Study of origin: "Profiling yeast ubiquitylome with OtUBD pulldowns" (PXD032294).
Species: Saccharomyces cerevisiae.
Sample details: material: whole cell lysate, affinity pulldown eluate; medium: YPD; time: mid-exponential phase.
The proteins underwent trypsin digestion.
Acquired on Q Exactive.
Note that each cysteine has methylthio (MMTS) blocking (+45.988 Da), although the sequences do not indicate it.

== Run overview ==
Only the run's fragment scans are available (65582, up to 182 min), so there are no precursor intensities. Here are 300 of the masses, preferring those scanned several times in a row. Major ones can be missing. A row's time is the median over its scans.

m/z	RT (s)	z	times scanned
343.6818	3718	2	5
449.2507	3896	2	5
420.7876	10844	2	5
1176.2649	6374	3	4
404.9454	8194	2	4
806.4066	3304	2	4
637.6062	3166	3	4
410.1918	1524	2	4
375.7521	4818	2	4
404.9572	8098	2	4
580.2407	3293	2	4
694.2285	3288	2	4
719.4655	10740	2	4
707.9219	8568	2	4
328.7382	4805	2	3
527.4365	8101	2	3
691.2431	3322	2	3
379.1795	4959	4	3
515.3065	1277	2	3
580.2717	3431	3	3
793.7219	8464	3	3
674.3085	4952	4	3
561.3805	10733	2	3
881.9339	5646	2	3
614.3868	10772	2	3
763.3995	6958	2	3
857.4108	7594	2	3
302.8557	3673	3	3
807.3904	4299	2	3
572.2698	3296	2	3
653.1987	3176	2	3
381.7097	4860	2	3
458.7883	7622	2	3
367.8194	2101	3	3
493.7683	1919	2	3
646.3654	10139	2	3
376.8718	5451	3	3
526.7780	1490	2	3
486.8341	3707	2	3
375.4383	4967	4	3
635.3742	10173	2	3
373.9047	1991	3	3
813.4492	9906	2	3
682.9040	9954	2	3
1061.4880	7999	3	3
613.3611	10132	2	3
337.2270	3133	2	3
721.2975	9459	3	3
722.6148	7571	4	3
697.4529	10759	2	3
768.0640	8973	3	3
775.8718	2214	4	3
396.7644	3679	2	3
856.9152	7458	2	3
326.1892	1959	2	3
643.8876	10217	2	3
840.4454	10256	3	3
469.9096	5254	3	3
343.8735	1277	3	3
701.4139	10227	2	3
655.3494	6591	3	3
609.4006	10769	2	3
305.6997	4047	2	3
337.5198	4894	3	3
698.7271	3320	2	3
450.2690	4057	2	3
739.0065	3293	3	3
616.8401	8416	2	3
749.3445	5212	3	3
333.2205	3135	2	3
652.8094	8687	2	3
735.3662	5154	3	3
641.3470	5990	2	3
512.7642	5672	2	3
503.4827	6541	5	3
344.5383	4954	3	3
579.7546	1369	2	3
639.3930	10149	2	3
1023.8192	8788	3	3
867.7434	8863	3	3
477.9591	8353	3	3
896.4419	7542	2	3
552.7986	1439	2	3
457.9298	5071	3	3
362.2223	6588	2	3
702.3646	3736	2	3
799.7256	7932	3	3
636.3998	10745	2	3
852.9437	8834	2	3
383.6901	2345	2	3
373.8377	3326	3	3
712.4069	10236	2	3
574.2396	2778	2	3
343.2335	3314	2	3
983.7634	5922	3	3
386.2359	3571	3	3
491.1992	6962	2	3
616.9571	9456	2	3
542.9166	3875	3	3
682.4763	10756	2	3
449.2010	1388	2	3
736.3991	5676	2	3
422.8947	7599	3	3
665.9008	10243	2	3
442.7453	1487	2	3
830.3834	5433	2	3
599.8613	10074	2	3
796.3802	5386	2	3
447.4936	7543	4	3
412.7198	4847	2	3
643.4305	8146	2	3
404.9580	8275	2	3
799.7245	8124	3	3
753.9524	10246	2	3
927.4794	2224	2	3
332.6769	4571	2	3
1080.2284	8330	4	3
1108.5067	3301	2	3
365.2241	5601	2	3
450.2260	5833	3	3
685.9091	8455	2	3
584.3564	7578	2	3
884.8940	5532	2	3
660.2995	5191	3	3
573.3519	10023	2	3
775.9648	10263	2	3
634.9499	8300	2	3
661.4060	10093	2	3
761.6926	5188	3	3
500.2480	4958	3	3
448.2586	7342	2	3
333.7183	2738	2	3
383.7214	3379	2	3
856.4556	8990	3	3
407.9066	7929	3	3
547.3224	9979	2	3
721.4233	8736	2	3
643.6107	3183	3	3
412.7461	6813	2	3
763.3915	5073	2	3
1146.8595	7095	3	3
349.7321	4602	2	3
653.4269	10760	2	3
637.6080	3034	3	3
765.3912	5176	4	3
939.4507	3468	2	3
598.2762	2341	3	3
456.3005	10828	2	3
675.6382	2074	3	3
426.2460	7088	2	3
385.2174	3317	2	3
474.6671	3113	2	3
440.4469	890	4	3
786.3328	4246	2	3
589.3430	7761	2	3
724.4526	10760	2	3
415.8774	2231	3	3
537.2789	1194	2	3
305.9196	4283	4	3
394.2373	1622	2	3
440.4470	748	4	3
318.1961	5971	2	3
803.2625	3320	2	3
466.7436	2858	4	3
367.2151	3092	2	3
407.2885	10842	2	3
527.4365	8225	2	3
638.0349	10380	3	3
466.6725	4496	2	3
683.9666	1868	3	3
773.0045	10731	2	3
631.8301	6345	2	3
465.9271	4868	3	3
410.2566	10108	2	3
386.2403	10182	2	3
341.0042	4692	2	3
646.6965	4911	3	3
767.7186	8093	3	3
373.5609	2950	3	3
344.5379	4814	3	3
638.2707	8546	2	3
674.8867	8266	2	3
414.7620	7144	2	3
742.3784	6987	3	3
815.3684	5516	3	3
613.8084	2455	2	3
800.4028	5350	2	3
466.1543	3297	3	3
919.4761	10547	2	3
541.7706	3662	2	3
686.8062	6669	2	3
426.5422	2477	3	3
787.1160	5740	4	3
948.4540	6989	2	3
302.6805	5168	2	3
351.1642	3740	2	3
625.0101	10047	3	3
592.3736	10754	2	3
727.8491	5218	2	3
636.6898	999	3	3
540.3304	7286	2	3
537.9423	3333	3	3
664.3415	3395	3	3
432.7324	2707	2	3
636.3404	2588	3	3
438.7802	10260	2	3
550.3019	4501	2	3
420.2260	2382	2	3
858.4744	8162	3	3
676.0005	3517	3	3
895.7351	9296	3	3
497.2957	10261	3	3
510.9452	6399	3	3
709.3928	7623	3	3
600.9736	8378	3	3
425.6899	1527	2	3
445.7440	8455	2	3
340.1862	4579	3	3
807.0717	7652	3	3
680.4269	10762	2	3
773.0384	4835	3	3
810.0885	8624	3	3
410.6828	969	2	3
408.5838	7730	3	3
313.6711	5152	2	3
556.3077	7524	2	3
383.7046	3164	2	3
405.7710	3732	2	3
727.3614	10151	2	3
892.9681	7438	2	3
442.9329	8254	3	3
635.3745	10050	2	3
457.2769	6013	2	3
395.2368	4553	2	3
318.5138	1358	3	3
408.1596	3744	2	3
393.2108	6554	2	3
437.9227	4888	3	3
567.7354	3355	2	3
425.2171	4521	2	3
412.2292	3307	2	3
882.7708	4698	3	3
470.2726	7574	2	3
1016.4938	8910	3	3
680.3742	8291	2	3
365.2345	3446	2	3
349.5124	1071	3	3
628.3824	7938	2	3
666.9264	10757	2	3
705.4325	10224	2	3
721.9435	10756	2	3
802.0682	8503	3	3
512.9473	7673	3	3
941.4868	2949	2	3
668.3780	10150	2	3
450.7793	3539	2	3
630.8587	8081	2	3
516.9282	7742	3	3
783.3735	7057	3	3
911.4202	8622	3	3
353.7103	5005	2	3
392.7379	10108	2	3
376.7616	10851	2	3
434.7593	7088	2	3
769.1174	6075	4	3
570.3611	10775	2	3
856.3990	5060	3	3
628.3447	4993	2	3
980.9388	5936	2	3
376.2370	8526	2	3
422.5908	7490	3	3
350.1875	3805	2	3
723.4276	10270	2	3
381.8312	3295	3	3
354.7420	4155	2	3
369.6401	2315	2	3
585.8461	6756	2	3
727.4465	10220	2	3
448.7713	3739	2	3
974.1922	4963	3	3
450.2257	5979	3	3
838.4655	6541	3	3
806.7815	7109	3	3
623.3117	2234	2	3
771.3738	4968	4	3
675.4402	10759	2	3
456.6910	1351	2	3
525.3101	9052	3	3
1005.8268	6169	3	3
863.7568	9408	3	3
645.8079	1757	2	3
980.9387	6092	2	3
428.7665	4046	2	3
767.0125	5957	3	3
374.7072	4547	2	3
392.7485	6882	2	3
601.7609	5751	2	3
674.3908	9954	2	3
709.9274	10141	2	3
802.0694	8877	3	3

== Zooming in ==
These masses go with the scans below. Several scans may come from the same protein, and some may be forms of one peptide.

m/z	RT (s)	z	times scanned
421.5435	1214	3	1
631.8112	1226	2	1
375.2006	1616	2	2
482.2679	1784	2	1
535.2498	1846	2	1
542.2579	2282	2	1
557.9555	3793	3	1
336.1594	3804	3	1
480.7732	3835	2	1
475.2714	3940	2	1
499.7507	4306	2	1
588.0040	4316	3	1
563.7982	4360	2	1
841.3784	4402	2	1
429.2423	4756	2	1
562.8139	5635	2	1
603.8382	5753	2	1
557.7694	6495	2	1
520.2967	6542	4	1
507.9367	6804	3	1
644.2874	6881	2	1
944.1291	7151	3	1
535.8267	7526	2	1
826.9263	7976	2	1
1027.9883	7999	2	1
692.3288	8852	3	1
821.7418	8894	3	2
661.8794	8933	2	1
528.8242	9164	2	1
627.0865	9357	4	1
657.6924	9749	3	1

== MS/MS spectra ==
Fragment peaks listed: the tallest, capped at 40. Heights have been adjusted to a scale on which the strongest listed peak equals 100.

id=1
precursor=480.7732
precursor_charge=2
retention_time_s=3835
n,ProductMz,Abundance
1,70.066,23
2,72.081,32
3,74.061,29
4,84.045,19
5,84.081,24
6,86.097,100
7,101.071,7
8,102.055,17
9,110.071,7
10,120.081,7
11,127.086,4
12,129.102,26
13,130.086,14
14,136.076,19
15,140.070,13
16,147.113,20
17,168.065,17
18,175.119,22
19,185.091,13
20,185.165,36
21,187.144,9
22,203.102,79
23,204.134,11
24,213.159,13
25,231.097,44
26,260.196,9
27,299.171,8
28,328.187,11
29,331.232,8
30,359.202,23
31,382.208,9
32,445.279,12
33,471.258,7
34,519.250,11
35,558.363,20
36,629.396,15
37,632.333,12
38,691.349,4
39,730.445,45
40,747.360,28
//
Peak identities: 147.113 = y1 +K | 260.196 = y2 +L | 331.232 = y3 +A | 445.279 = y4 +N | 558.363 = y5 +L | 629.396 = y6 +A | 730.445 = y7 +T | 231.097 = b2 +TE | 129.102 = y1-18 | 130.086 = y1-17 | 74.061 = a1 | 203.102 = a2 | 299.171 = internal-ALN | 84.045 = immonium E-18 | 84.081 = immonium K-17 | 86.097 = immonium L/I | 102.055 = immonium E
Best candidate: TETALNALK
Certainty: very high, 99%
Source protein: Poly(A) polymerase (PAP1, P29468)

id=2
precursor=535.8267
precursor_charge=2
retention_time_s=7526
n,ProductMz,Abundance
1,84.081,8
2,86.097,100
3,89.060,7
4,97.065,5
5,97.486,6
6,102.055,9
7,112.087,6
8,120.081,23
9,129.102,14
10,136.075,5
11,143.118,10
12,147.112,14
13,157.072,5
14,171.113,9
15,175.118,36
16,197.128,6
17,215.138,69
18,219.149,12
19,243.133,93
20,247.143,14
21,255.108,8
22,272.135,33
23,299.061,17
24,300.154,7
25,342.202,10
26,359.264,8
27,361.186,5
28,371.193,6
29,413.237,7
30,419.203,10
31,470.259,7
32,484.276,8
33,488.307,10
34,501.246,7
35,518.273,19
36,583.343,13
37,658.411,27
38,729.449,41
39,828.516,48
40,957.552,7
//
Peak identities: 147.112 = y1 +K | 359.264 = y3 +LV | 488.307 = y4 +E | 658.411 = y6 +GI | 729.449 = y7 +A | 828.516 = y8 +V | 957.552 = y9 +E | 243.133 = b2 +LE | 342.202 = b3 +V | 413.237 = b4 +A | 470.259 = b5 +G | 583.343 = b6 +I | 129.102 = y1-18 | 215.138 = a2 | 143.118 = internal-VA-28 | 171.113 = internal-VA | 300.154 = internal-EVA | 371.193 = internal-AGIE | 84.081 = immonium K-17 | 86.097 = immonium L/I | 102.055 = immonium E
Best candidate: LEVAGIELVK
Certainty: very high, 99%
Source protein: Isoleucine--tRNA ligase, cytoplasmic (ILS1, P09436)

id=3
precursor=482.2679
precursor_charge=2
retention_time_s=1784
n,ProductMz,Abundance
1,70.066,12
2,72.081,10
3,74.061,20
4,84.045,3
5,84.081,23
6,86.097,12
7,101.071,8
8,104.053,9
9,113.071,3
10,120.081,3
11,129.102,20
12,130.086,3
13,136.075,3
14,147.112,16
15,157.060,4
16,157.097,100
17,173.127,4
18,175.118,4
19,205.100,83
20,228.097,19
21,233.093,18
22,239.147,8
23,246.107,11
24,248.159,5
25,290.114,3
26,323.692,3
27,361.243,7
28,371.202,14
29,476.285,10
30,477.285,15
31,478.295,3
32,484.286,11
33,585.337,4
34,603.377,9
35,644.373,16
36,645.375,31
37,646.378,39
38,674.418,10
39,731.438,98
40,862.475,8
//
Peak identities: 147.112 = y1 +K | 248.159 = y2 +T | 361.243 = y3 +I | 603.377 = y4 +K(gg) | 674.418 = y5 +A | 731.438 = y6 +G | 862.475 = y7 +M | 233.093 = b2 +TM | 290.114 = b3 +G | 129.102 = y1-18 | 130.086 = y1-17 | 74.061 = a1 | 205.100 = a2 | 371.202 = internal-GAK(gg) | 484.286 = internal-GAK(gg)I | 84.081 = immonium K-17 | 86.097 = immonium L/I | 104.053 = immonium M
Best candidate: TMGAK(gg)ITK
Certainty: high, 90%
Source protein: Fructose-bisphosphate aldolase (FBA1, P14540)

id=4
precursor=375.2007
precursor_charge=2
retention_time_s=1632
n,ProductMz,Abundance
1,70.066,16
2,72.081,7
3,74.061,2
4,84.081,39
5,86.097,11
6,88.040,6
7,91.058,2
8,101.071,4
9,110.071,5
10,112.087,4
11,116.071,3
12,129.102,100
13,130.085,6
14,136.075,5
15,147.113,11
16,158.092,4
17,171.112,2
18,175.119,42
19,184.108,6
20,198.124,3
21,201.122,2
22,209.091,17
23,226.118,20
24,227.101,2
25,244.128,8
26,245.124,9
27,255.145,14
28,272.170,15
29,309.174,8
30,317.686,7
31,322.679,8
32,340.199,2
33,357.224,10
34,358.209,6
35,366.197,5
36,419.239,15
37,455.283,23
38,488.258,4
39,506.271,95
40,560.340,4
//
Peak identities: no assignments
Best candidate: no reliable match

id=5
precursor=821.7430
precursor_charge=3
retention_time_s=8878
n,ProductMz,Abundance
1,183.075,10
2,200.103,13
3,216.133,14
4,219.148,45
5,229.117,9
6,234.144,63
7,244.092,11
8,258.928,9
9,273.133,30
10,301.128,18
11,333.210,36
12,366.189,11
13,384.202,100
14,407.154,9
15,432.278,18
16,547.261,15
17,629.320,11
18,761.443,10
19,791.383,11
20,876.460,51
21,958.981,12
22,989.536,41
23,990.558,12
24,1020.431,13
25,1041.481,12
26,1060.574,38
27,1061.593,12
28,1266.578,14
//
Peak identities: 234.144 = y2 +SK | 333.210 = y3 +V | 432.278 = y4 +V | 761.443 = y7 +SIE | 876.460 = y8 +D | 989.536 = y9 +I | 1060.574 = y10 +A | 958.981 = y17(2+) | 384.202 = b3 +FVH | 547.261 = b4 +Y | 1266.578 = b10 | 216.133 = y2-18 | 366.189 = b3-18 | 219.148 = a2 | 229.117 = internal-ID | 244.092 = internal-NE | 273.133 = internal-HY-28 | 301.128 = internal-HY
Best candidate: FVHYLNETFDHAIDSIEVVSK
Certainty: very high, 99%
Source protein: DNA polymerase delta catalytic subunit (POL3, P15436)

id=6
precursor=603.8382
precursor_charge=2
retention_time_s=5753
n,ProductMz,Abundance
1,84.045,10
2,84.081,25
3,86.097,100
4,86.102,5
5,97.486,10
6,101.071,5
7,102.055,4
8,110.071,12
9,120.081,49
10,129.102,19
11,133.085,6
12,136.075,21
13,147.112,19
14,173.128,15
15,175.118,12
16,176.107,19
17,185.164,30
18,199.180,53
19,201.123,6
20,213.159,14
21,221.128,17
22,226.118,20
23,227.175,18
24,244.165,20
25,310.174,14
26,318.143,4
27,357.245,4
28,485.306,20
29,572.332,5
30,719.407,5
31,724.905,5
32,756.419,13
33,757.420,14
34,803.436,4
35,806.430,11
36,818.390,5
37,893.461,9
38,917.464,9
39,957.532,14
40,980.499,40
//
Peak identities: 147.112 = y1 +K | 485.306 = y4 +PQL | 572.332 = y5 +S | 719.407 = y6 +F | 806.430 = y7 +S | 893.461 = y8 +S | 980.499 = y9 +S | 227.175 = b2 +LL | 129.102 = y1-18 | 199.180 = a2 | 173.128 = internal-LS-28 | 201.123 = internal-LS | 226.118 = internal-PQ | 84.045 = immonium Q-17 | 84.081 = immonium K-17 | 86.097 = immonium L/I | 101.071 = immonium Q | 120.081 = immonium F
Best candidate: LLSSSFSPQLK
Certainty: very high, 99%
Source protein: Protein STU1 (STU1, P38198)

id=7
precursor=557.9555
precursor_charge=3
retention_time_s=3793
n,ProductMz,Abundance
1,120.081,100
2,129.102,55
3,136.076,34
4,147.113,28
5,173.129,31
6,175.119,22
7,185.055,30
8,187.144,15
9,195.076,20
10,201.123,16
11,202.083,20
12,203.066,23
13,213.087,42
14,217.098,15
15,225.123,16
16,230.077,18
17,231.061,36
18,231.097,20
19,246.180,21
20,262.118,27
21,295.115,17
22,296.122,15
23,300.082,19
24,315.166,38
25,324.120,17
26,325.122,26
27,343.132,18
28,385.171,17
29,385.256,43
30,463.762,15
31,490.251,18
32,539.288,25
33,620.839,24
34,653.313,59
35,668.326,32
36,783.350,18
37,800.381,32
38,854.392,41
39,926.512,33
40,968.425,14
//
Peak identities: 175.119 = y1 +R | 385.256 = y3 +PL | 926.512 = y8 | 463.762 = y8(2+) | 620.839 = y11(2+) +NSL | 231.061 = b2 +DD | 300.082 = b3-18 | 203.066 = a2
Best candidate: DDSINSLGNNKQPLR via the M+1 peak
Certainty: high, 85%
Other contenders: other, very low, 15%
Source protein: Putative flavin carrier protein 3 (FLC3, P53121)

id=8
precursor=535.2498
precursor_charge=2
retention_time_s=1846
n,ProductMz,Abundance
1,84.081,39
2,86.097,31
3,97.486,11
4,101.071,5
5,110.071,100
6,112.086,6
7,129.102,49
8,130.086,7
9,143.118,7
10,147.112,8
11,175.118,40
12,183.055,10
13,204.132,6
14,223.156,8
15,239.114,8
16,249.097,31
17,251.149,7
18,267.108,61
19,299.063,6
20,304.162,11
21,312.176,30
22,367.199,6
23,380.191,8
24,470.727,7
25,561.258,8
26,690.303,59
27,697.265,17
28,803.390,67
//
Peak identities: 175.118 = y1 +R | 304.162 = y2 +E | 561.258 = y4 +QE | 690.303 = y5 +E | 803.390 = y6 +I | 470.727 = y7(2+) +H | 267.108 = b2 +(ac)-SH | 380.191 = b3 +I | 249.097 = b2-18 | 239.114 = a2 | 223.156 = internal-HI-28 | 251.149 = internal-HI | 86.097 = immonium L/I | 101.071 = immonium Q | 110.071 = immonium H | 112.086 = immonium R-17
Best candidate: (ac)-SHIEQEER
Certainty: very high, 99%
Source protein: DNA repair protein RAD5 (RAD5, P32849)

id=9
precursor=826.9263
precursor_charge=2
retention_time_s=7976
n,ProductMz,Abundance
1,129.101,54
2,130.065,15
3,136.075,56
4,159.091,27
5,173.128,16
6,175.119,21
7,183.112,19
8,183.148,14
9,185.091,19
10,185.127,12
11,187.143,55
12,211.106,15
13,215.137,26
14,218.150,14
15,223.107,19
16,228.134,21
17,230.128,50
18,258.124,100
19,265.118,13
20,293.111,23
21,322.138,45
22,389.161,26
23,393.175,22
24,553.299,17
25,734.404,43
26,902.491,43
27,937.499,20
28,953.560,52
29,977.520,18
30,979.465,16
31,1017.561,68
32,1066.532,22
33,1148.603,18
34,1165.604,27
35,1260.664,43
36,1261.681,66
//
Peak identities: no assignments
Best candidate: unassigned

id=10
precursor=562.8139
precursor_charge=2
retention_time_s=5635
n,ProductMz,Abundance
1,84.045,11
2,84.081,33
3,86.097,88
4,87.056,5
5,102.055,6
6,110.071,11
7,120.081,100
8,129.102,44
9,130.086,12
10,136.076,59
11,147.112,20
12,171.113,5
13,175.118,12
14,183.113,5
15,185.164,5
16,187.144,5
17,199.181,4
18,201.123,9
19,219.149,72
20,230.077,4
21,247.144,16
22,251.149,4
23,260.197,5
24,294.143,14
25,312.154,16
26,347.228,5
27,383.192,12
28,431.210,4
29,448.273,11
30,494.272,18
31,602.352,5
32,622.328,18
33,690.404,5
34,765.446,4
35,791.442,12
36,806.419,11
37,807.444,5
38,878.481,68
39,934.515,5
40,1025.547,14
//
Peak identities: 147.112 = y1 +K | 260.197 = y2 +I | 347.228 = y3 +S | 448.273 = y4 +T | 690.404 = y6 +EL | 791.442 = y7 +T | 878.481 = y8 +S | 1025.547 = y9 +F | 247.144 = b2 +VF | 129.102 = y1-18 | 130.086 = y1-17 | 219.149 = a2 | 183.113 = internal-SI-18 | 201.123 = internal-SI | 431.210 = internal-STEL | 84.045 = immonium E-18 | 84.081 = immonium K-17 | 86.097 = immonium L/I | 102.055 = immonium E | 120.081 = immonium F
Best candidate: VFSTELTSIK
Certainty: very high, 99%
Source protein: Protein DOP1 (DOP1, Q03921)

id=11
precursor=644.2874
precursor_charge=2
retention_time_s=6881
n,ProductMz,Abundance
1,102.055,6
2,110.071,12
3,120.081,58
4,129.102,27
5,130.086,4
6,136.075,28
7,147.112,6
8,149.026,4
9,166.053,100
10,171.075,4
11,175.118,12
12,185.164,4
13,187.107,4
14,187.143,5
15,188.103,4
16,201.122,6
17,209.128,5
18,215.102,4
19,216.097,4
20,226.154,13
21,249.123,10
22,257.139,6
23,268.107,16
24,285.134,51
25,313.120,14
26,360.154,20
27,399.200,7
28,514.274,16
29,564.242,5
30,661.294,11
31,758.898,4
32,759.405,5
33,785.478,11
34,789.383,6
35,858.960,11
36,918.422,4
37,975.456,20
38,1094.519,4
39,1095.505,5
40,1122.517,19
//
Peak identities: 166.053 = y1 +M(ox) | 313.120 = y2 +F | 226.154 = b2 +KP | 789.383 = b7 | 918.422 = b8 +E | 975.456 = b9 +G | 1122.517 = b10 +F | 249.123 = y2-64 | 209.128 = b2-17 | 399.200 = internal-PPGF | 564.242 = internal-PGFFD | 661.294 = internal-PPGFFD | 102.055 = immonium E | 120.081 = immonium F
Best candidate: KPPGFFDEGFM(ox)
Certainty: very high, 99%
Source protein: Putative flavin carrier protein 3 (FLC3, P53121)

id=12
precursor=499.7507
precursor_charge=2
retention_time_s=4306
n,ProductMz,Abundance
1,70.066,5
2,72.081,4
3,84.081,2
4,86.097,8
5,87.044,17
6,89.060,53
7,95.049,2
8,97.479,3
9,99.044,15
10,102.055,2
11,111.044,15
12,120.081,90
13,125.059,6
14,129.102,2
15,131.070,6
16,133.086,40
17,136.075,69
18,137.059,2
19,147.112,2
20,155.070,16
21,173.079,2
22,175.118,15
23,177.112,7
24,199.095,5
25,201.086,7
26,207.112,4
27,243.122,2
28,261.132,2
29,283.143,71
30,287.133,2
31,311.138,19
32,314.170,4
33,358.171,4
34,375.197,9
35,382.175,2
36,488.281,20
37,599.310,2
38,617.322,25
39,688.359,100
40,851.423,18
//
Peak identities: 175.118 = y1 +R | 375.197 = y3 +AE | 488.281 = y4 +L | 617.322 = y5 +E | 688.359 = y6 +A | 851.423 = y7 +Y | 311.138 = b2 +FY | 382.175 = b3 +A | 287.133 = y2-17 | 358.171 = y3-17 | 599.310 = y5-18 | 283.143 = a2 | 201.086 = internal-AE | 314.170 = internal-AEL | 86.097 = immonium L/I | 102.055 = immonium E | 120.081 = immonium F | 136.075 = immonium Y
Best candidate: FYAELAER
Certainty: very high, 99%
Source protein: Cytochrome c oxidase subunit 9, mitochondrial (COX9, P07255)

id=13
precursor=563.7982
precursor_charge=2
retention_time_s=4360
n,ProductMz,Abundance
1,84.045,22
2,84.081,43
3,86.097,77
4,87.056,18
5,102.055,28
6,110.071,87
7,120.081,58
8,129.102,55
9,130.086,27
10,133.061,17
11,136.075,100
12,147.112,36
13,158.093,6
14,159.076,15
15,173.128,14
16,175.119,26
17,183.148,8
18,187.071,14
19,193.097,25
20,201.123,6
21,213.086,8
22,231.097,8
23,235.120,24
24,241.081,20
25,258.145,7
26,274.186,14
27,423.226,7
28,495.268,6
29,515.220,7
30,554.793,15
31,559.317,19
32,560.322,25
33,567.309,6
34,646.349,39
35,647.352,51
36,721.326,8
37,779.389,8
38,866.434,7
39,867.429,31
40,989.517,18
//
Peak identities: 147.112 = y1 +K | 423.226 = y3 +FE | 779.389 = y6 +NLE | 989.517 = y8 +PI | 495.268 = y8(2+) | 235.120 = b2 +HP | 129.102 = y1-18 | 130.086 = y1-17 | 258.145 = y2-18 | 647.352 = y5-18 | 554.793 = precursor-18(2+) | 567.309 = internal-PINLE | 84.045 = immonium E-18 | 84.081 = immonium K-17 | 86.097 = immonium L/I | 87.056 = immonium N | 102.055 = immonium E | 110.071 = immonium H | 120.081 = immonium F
Best candidate: HPINLEFEK
Certainty: high, 95%
Source protein: DNA polymerase delta catalytic subunit (POL3, P15436)

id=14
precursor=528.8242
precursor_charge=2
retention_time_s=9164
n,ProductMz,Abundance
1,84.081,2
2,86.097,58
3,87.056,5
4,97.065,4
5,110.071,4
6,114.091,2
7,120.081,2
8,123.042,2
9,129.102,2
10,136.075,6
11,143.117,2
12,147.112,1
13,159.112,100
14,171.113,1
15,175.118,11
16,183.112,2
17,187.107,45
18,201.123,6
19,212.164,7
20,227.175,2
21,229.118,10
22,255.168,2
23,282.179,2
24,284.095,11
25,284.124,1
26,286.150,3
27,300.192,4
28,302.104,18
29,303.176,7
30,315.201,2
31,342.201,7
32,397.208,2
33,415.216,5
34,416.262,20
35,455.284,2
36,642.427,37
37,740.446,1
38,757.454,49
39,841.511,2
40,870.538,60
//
Peak identities: 175.118 = y1 +R | 303.176 = y2 +Q | 416.262 = y3 +L | 642.427 = y5 +LL | 757.454 = y6 +D | 870.538 = y7 +L | 187.107 = b2 +SV | 300.192 = b3 +L | 415.216 = b4 +D | 286.150 = y2-17 | 282.179 = b3-18 | 397.208 = b4-18 | 159.112 = a2 | 201.123 = internal-LD-28 | 227.175 = internal-LL | 229.118 = internal-LD | 342.201 = internal-LDL | 455.284 = internal-LDLL | 86.097 = immonium L/I
Best candidate: SVLDLLLQR
Certainty: very high, 99%
Source protein: Protein DOP1 (DOP1, Q03921)

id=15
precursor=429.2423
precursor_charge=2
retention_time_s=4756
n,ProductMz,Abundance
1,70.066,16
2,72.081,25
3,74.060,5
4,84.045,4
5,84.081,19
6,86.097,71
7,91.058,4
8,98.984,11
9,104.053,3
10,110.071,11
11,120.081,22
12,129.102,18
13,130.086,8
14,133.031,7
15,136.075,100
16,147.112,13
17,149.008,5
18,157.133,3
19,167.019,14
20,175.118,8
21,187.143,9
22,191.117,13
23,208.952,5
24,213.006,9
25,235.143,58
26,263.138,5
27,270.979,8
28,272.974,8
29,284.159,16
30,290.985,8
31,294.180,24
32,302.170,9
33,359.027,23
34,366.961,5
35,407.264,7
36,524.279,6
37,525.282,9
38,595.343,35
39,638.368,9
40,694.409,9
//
Peak identities: 147.112 = y1 +K | 294.180 = y2 +F | 407.264 = y3 +L | 595.343 = y5 +ST | 694.409 = y6 +V | 263.138 = b2 +YV | 129.102 = y1-18 | 130.086 = y1-17 | 235.143 = a2 | 284.159 = internal-STL-18 | 302.170 = internal-STL | 72.081 = immonium V | 74.060 = immonium T | 84.081 = immonium K-17 | 86.097 = immonium L/I | 120.081 = immonium F | 136.075 = immonium Y
Best candidate: YVSTLFK
Certainty: very high, 99%
Source protein: DNA polymerase delta catalytic subunit (POL3, P15436)

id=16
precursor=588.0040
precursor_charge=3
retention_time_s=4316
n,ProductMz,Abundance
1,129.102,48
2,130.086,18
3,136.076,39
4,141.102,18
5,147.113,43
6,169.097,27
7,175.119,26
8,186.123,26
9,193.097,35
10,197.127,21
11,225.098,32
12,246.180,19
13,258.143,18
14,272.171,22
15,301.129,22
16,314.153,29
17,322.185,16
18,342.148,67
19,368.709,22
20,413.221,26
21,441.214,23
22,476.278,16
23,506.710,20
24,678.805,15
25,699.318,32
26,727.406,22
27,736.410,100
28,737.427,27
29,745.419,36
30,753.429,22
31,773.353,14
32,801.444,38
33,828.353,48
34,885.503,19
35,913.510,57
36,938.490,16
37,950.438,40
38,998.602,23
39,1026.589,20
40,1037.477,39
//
Peak identities: 147.113 = y1 +K | 736.410 = y7 | 368.709 = y7(2+) | 186.123 = b3(2+) +RLT | 745.419 = b7 | 913.510 = b9 +PA | 1026.589 = b10 +L | 129.102 = y1-18 | 130.086 = y1-17 | 258.143 = y2-17 | 727.406 = b7-18 | 998.602 = a10
Best candidate: RLTSSLSPALPAGVHQK
Certainty: high, 90%
Source protein: Protein DOP1 (DOP1, Q03921)

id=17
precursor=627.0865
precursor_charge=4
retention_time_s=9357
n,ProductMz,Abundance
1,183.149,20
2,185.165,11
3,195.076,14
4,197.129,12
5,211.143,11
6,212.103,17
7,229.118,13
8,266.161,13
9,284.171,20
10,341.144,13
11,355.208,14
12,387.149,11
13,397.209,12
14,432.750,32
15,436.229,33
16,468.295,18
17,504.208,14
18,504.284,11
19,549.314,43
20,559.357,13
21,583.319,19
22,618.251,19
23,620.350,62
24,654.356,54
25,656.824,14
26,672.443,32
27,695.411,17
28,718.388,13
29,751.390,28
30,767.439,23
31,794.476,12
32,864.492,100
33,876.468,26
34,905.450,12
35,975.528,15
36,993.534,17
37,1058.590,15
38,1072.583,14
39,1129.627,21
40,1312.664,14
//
Peak identities: no assignments
Best candidate: not identified

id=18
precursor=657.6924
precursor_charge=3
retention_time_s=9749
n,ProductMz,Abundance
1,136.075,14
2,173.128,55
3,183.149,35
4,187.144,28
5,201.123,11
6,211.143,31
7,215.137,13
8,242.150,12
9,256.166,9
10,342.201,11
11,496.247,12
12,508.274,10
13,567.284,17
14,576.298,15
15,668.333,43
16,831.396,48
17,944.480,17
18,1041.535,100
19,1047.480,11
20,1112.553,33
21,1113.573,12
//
Peak identities: 496.247 = y4 | 567.284 = y5 +A | 668.333 = y6 +T | 831.396 = y7 +Y | 944.480 = y8 +L | 1041.535 = y9 +P | 576.298 = b5 | 183.149 = internal-IP-28 | 211.143 = internal-IP | 242.150 = internal-LQ | 342.201 = internal-DLL | 136.075 = immonium Y
Best candidate: FSDLLLQIPLYTAYSAR
Certainty: high, 90%
Source protein: Calcium-channel protein CCH1 (CCH1, P50077)

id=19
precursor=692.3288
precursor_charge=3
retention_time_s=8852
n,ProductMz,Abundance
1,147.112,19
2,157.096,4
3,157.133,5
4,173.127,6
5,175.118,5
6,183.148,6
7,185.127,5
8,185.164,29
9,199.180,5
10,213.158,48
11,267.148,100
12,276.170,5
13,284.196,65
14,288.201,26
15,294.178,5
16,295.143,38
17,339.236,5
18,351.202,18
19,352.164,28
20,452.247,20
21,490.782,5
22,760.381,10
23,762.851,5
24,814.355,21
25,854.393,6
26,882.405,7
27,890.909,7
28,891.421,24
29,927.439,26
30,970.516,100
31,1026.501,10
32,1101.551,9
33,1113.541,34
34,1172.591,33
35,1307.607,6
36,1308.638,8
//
Peak identities: 147.112 = y1 +K | 294.178 = y2 +F | 351.202 = y3 +G | 452.247 = y4 +T | 814.355 = y7 +CNV | 927.439 = y8 +L | 1026.501 = y9 +V | 1113.541 = y10 +S | 1307.607 = y12 +GH | 890.909 = y17(2+) | 295.143 = b2 +FF | 352.164 = b3 +G | 276.170 = y2-18 | 882.405 = b17-18(2+) | 267.148 = a2 | 157.096 = internal-GV
Best candidate: FFGVTSEGHSVLCNVTGFK
Certainty: very high, 99%
Source protein: DNA polymerase delta catalytic subunit (POL3, P15436)
Further peaks fit a co-eluting peptide: VLAMPLLEDDLR (2+, m/z 692.88): 175.118 = y1 | 213.158 = b2 | 284.196 = b3 | 288.201 = y2 | 760.381 = y6 | 970.516 = y8 | 1101.551 = y9 | 1172.591 = y10

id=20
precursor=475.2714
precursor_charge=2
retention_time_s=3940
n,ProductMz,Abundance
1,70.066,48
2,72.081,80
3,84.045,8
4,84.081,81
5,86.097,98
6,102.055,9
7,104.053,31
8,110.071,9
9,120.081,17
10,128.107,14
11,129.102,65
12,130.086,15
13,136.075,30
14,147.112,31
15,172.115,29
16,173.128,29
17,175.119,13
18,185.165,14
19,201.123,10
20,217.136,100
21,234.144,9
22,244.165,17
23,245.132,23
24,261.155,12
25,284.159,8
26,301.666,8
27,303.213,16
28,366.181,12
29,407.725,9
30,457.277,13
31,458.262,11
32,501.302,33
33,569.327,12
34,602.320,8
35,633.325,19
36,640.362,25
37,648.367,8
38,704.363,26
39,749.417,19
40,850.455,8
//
Peak identities: 147.112 = y1 +K | 501.302 = y5 | 648.367 = y6 +F | 749.417 = y7 +T | 201.123 = b2 +VT | 633.325 = b6 | 129.102 = y1-18 | 130.086 = y1-17 | 284.159 = b3-18 | 173.128 = a2 | 70.066 = immonium P | 72.081 = immonium V | 84.081 = immonium K-17 | 120.081 = immonium F
Best candidate: VTTFPSVAK
Certainty: very high, 99%
Source protein: Aspartate aminotransferase, mitochondrial (AAT1, Q01802)

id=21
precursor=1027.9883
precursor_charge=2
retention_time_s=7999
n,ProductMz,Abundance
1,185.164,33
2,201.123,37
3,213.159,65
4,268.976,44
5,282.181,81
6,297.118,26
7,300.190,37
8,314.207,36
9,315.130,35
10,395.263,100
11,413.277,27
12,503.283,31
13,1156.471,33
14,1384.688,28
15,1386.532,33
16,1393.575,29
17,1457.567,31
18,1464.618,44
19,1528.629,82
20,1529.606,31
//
Peak identities: 503.283 = y4 | 1156.471 = y9 | 1386.532 = y11 +DD | 1457.567 = y12 +A | 1528.629 = y13 +A | 213.159 = b2 +VL | 300.190 = b3 +S | 413.277 = b4 +L | 1393.575 = y12-64 | 1464.618 = y13-64 | 282.181 = b3-18 | 395.263 = b4-18 | 185.164 = a2 | 201.123 = internal-LS | 314.207 = internal-LSL
Best candidate: VLSLIAADDM(ox)DDFEDLQK via the M+1 peak
Certainty: high, 90%
Source protein: Calcium-channel protein CCH1 (CCH1, P50077)

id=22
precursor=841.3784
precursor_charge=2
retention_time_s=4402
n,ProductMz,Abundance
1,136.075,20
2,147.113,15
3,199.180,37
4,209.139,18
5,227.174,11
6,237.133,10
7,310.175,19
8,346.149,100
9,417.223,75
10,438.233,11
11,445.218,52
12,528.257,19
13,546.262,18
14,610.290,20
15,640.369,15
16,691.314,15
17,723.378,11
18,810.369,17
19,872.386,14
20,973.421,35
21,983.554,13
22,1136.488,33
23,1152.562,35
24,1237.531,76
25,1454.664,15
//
Peak identities: 147.113 = y1 +K | 310.175 = y2 +Y | 438.233 = y3 +Q | 810.369 = y6 +NEE | 973.421 = y7 +Y | 1136.488 = y8 +Y | 1237.531 = y9 +T | 346.149 = b3 +(pyro)-QPH | 445.218 = b4 +V | 546.262 = b5 +T | 872.386 = b7 +YY | 528.257 = b5-18 | 691.314 = b6-18 | 417.223 = a4 | 209.139 = internal-HV-28 | 237.133 = internal-HV | 136.075 = immonium Y
Best candidate: (pyro)-QPHVTYYNEEQYK
Certainty: very high, 99%
Source protein: cAMP-dependent protein kinase type 1 (TPK1, P06244)

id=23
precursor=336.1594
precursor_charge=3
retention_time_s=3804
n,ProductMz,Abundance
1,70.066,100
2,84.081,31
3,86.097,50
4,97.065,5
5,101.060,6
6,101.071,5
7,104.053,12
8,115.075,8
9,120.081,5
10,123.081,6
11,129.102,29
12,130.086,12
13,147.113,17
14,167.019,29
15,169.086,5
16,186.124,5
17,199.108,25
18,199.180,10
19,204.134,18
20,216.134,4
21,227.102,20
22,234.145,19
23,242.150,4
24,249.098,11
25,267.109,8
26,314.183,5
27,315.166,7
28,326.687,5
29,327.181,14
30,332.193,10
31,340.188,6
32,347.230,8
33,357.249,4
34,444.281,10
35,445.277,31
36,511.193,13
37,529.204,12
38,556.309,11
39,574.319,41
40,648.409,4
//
Peak identities: 147.113 = y1 +K | 234.145 = y2 +S | 347.230 = y3 +L | 267.109 = b2 +EH | 529.204 = b4 +FD | 129.102 = y1-18 | 130.086 = y1-17 | 216.134 = y2-18 | 249.098 = b2-18 | 511.193 = b4-18 | 84.081 = immonium K-17 | 86.097 = immonium L/I | 104.053 = immonium M | 120.081 = immonium F
Best candidate: EHFDMLSK
Certainty: very high, 99%
Source protein: Isoleucine--tRNA ligase, cytoplasmic (ILS1, P09436)

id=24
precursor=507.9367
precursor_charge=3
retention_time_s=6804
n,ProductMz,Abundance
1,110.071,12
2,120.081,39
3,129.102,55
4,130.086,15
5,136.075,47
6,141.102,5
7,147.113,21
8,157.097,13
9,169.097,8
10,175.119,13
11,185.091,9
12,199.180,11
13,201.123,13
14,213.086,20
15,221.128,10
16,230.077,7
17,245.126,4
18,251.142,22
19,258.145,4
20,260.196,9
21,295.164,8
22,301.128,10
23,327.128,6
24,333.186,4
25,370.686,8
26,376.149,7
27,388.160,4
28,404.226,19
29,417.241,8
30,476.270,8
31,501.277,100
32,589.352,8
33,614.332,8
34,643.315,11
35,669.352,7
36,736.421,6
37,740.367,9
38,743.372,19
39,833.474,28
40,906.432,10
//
Peak identities: 147.113 = y1 +K | 476.270 = y4 +SIE | 589.352 = y5 +L | 736.421 = y6 +F | 833.474 = y7 +P | 417.241 = y7(2+) | 669.352 = y11(2+) | 185.091 = b2 +SP | 129.102 = y1-18 | 130.086 = y1-17 | 258.145 = y2-18 | 157.097 = a2 | 327.128 = internal-PND | 120.081 = immonium F
Best candidate: SPNDFKPFLSIEK
Certainty: very high, 99%
Source protein: Protein STU1 (STU1, P38198)

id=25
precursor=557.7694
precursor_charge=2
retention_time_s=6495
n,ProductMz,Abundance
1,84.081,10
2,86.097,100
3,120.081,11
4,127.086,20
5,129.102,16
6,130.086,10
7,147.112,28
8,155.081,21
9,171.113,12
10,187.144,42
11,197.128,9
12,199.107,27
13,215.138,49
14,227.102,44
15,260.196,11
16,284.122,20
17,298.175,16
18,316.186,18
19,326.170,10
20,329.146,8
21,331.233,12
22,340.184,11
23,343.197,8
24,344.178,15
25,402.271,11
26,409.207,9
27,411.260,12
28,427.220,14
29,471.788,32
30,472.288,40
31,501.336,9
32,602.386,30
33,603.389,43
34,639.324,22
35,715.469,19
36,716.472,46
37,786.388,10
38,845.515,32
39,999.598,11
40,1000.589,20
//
Peak identities: 639.324 = y5 | 786.388 = y6 +F | 329.146 = b3 +VND | 120.081 = immonium F
Best candidate: VNDFPYFGR
Certainty: very low, 35%
Other contenders: other, moderate, 65%
Source protein: DNA polymerase delta catalytic subunit (POL3, P15436), if the peptide is right

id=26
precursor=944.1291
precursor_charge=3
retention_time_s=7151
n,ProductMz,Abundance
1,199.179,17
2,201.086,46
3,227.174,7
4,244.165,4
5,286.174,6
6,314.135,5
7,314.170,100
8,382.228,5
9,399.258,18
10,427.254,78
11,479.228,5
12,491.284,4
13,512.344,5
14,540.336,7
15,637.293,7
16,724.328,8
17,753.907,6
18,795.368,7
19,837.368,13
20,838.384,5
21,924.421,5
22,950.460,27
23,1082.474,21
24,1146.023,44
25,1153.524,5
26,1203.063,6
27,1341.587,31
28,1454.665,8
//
Peak identities: 479.228 = y4 | 637.293 = y6 +GT | 724.328 = y7 +S | 795.368 = y8 +A | 1082.474 = y11 +GTE | 1153.524 = y12 +A | 1341.587 = y14 +ST | 1454.665 = y15 +I | 1146.023 = y23(2+) | 201.086 = b2 +AE | 314.170 = b3 +I | 427.254 = b4 +I | 540.336 = b5 +I | 286.174 = a3 | 399.258 = a4 | 512.344 = a5 | 199.179 = internal-II-28 | 227.174 = internal-II
Best candidate: AEIIIPASDLSEHISTAGTEASGTSNMK
Certainty: high, 90%
Source protein: Glycogen phosphorylase (GPH1, P06738)

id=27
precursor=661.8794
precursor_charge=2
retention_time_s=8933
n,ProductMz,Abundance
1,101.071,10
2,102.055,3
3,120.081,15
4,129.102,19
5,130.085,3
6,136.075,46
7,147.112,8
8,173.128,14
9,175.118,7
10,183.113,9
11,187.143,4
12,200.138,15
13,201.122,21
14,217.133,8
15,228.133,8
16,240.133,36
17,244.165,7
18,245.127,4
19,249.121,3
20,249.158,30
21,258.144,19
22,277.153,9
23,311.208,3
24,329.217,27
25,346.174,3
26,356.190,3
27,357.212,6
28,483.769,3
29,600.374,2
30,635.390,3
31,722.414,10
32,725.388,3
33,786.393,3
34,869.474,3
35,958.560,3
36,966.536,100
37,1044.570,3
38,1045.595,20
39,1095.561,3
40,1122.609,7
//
Peak identities: 175.118 = y1 +R | 635.390 = y5 | 722.414 = y6 +S | 869.474 = y7 +F | 966.536 = y8 +P | 483.769 = y8(2+) | 1122.609 = y10 +GV | 201.122 = b2 +VT | 258.144 = b3 +G | 357.212 = b4 +V | 183.113 = b2-18 | 240.133 = b3-18 | 173.128 = a2 | 329.217 = a4 | 217.133 = internal-PF-28 | 245.127 = internal-PF | 249.158 = internal-YL-28 | 277.153 = internal-YL | 120.081 = immonium F | 136.075 = immonium Y
Best candidate: VTGVPFSYLLAR
Certainty: very high, 99%
Source protein: DNA polymerase delta catalytic subunit (POL3, P15436)

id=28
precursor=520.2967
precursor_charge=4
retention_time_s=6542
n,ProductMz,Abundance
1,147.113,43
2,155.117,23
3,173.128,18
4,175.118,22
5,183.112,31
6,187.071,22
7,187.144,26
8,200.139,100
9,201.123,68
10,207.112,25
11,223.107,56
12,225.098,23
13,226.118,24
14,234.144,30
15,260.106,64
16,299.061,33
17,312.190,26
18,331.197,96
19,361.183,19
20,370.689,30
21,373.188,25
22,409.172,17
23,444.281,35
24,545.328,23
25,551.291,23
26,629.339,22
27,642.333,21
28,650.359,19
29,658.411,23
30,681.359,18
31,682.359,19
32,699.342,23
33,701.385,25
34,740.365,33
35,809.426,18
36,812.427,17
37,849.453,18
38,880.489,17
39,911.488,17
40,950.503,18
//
Peak identities: 147.113 = y1 +K | 234.144 = y2 +S | 331.197 = y3 +P | 444.281 = y4 +I | 545.328 = y5 +T | 658.411 = y6 +L | 809.426 = b14-17(2+) | 200.139 = a2 | 312.190 = internal-TIP
Best candidate: NITDLHRDVIDKLTIPSK
Certainty: high, 90%
Source protein: Isoleucine--tRNA ligase, cytoplasmic (ILS1, P09436)

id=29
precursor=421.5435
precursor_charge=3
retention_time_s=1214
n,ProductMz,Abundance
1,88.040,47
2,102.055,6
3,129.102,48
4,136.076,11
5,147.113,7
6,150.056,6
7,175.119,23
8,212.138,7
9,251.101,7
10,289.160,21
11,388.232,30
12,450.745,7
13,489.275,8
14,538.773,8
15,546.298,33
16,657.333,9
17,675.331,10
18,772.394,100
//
Peak identities: 175.119 = y1 +R | 289.160 = y2 +N | 388.232 = y3 +V | 489.275 = y4 +T | 546.298 = y5 +G | 675.331 = y6 +E | 772.394 = y7 +P | 450.745 = y8(2+) +K | 657.333 = y6-18 | 102.055 = immonium E
Best candidate: NTM(ox)KPEGTVNR
Certainty: very high, 99%
Source protein: Putative flavin carrier protein 3 (FLC3, P53121)

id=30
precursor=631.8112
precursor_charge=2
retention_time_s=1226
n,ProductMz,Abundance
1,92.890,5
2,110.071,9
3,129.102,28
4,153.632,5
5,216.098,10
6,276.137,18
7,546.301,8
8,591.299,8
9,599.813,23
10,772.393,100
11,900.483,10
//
Peak identities: 546.301 = y5 | 772.393 = y7 +PE | 900.483 = y8 +K | 216.098 = b2 +NT | 599.813 = precursor-64(2+) | 276.137 = internal-M(ox)K
Best candidate: NTM(ox)KPEGTVNR
Certainty: high, 90%
Source protein: Putative flavin carrier protein 3 (FLC3, P53121)

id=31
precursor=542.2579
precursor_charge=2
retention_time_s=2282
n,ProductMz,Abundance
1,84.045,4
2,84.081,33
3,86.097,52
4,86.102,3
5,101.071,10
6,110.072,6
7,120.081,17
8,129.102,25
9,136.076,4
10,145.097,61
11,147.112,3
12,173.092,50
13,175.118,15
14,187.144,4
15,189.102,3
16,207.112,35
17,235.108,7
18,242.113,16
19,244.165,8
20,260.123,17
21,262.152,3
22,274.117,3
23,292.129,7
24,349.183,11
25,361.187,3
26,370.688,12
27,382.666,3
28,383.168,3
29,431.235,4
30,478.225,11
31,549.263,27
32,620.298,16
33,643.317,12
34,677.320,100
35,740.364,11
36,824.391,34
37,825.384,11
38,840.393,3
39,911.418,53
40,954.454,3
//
Peak identities: 175.118 = y1 +R | 262.152 = y2 +S | 349.183 = y3 +S | 478.225 = y4 +E | 549.263 = y5 +A | 620.298 = y6 +A | 677.320 = y7 +G | 824.391 = y8 +F | 911.418 = y9 +S | 173.092 = b2 +TA | 260.123 = b3 +S | 242.113 = b3-18 | 145.097 = a2 | 207.112 = internal-SF-28 | 235.108 = internal-SF | 274.117 = internal-SFG-18 | 292.129 = internal-SFG | 84.045 = immonium E-18 | 120.081 = immonium F
Best candidate: TASFGAAESSR
Certainty: very high, 99%
Source protein: Calcium-channel protein CCH1 (CCH1, P50077)

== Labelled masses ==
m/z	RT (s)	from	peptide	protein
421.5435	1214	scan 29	NTM(ox)KPEGTVNR	FLC3
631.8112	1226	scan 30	NTM(ox)KPEGTVNR	FLC3
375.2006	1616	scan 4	unknown	-
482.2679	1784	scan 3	TMGAK(gg)ITK	FBA1
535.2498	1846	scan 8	(ac)-SHIEQEER	RAD5
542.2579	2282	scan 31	TASFGAAESSR	CCH1
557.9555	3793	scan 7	DDSINSLGNNKQPLR via the M+1 peak	FLC3
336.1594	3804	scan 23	EHFDMLSK	ILS1
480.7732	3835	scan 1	TETALNALK	PAP1
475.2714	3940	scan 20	VTTFPSVAK	AAT1
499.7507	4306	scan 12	FYAELAER	COX9
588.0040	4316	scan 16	RLTSSLSPALPAGVHQK	DOP1
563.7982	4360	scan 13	HPINLEFEK	POL3
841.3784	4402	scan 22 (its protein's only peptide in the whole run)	(pyro)-QPHVTYYNEEQYK	TPK1 (rests on one peptide)
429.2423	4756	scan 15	YVSTLFK	POL3
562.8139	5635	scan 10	VFSTELTSIK	DOP1
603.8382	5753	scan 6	LLSSSFSPQLK	STU1
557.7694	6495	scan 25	VNDFPYFGR (only a guess)	POL3, if the peptide is right
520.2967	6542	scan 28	NITDLHRDVIDKLTIPSK	ILS1
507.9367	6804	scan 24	SPNDFKPFLSIEK	STU1
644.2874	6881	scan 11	KPPGFFDEGFM(ox)	FLC3
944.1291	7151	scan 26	AEIIIPASDLSEHISTAGTEASGTSNMK	GPH1
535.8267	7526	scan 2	LEVAGIELVK	ILS1
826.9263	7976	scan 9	unknown	-
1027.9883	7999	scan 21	VLSLIAADDM(ox)DDFEDLQK via the M+1 peak	CCH1
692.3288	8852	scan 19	FFGVTSEGHSVLCNVTGFK	POL3
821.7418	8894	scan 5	FVHYLNETFDHAIDSIEVVSK	POL3
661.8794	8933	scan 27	VTGVPFSYLLAR	POL3
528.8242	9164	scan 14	SVLDLLLQR	DOP1
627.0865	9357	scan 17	unknown	-
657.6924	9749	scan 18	FSDLLLQIPLYTAYSAR	CCH1

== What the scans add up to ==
- Scans 2, 23 and 28: 3 peptides of Isoleucine--tRNA ligase, cytoplasmic (ILS1, P09436). These scans cover residues 496-513, 935-944 and 1029-1036 of its 1072 residues.
- Scans 5, 13, 15, 19 and 27: 5 peptides of DNA polymerase delta catalytic subunit (POL3, P15436). These scans cover residues 139-157, 179-199, 543-554 and 788-803 of its 1097 residues. Scan 25 may belong here too.
- Scans 6 and 24: 2 peptides of Protein STU1 (STU1, P38198). These scans cover residues 546-556 and 814-826 of its 1513 residues.
- Scans 7, 11, 29 and 30: 3 peptides of Putative flavin carrier protein 3 (FLC3, P53121). These scans cover residues 605-615 and 777-802 of its 802 residues.
- Scans 10, 14 and 16: 3 peptides of Protein DOP1 (DOP1, Q03921). These scans cover residues 78-94, 300-308 and 856-865 of its 1698 residues.
- Scans 18, 21 and 31: 3 peptides of Calcium-channel protein CCH1 (CCH1, P50077). These scans cover residues 108-118, 174-191 and 1897-1913 of its 2039 residues.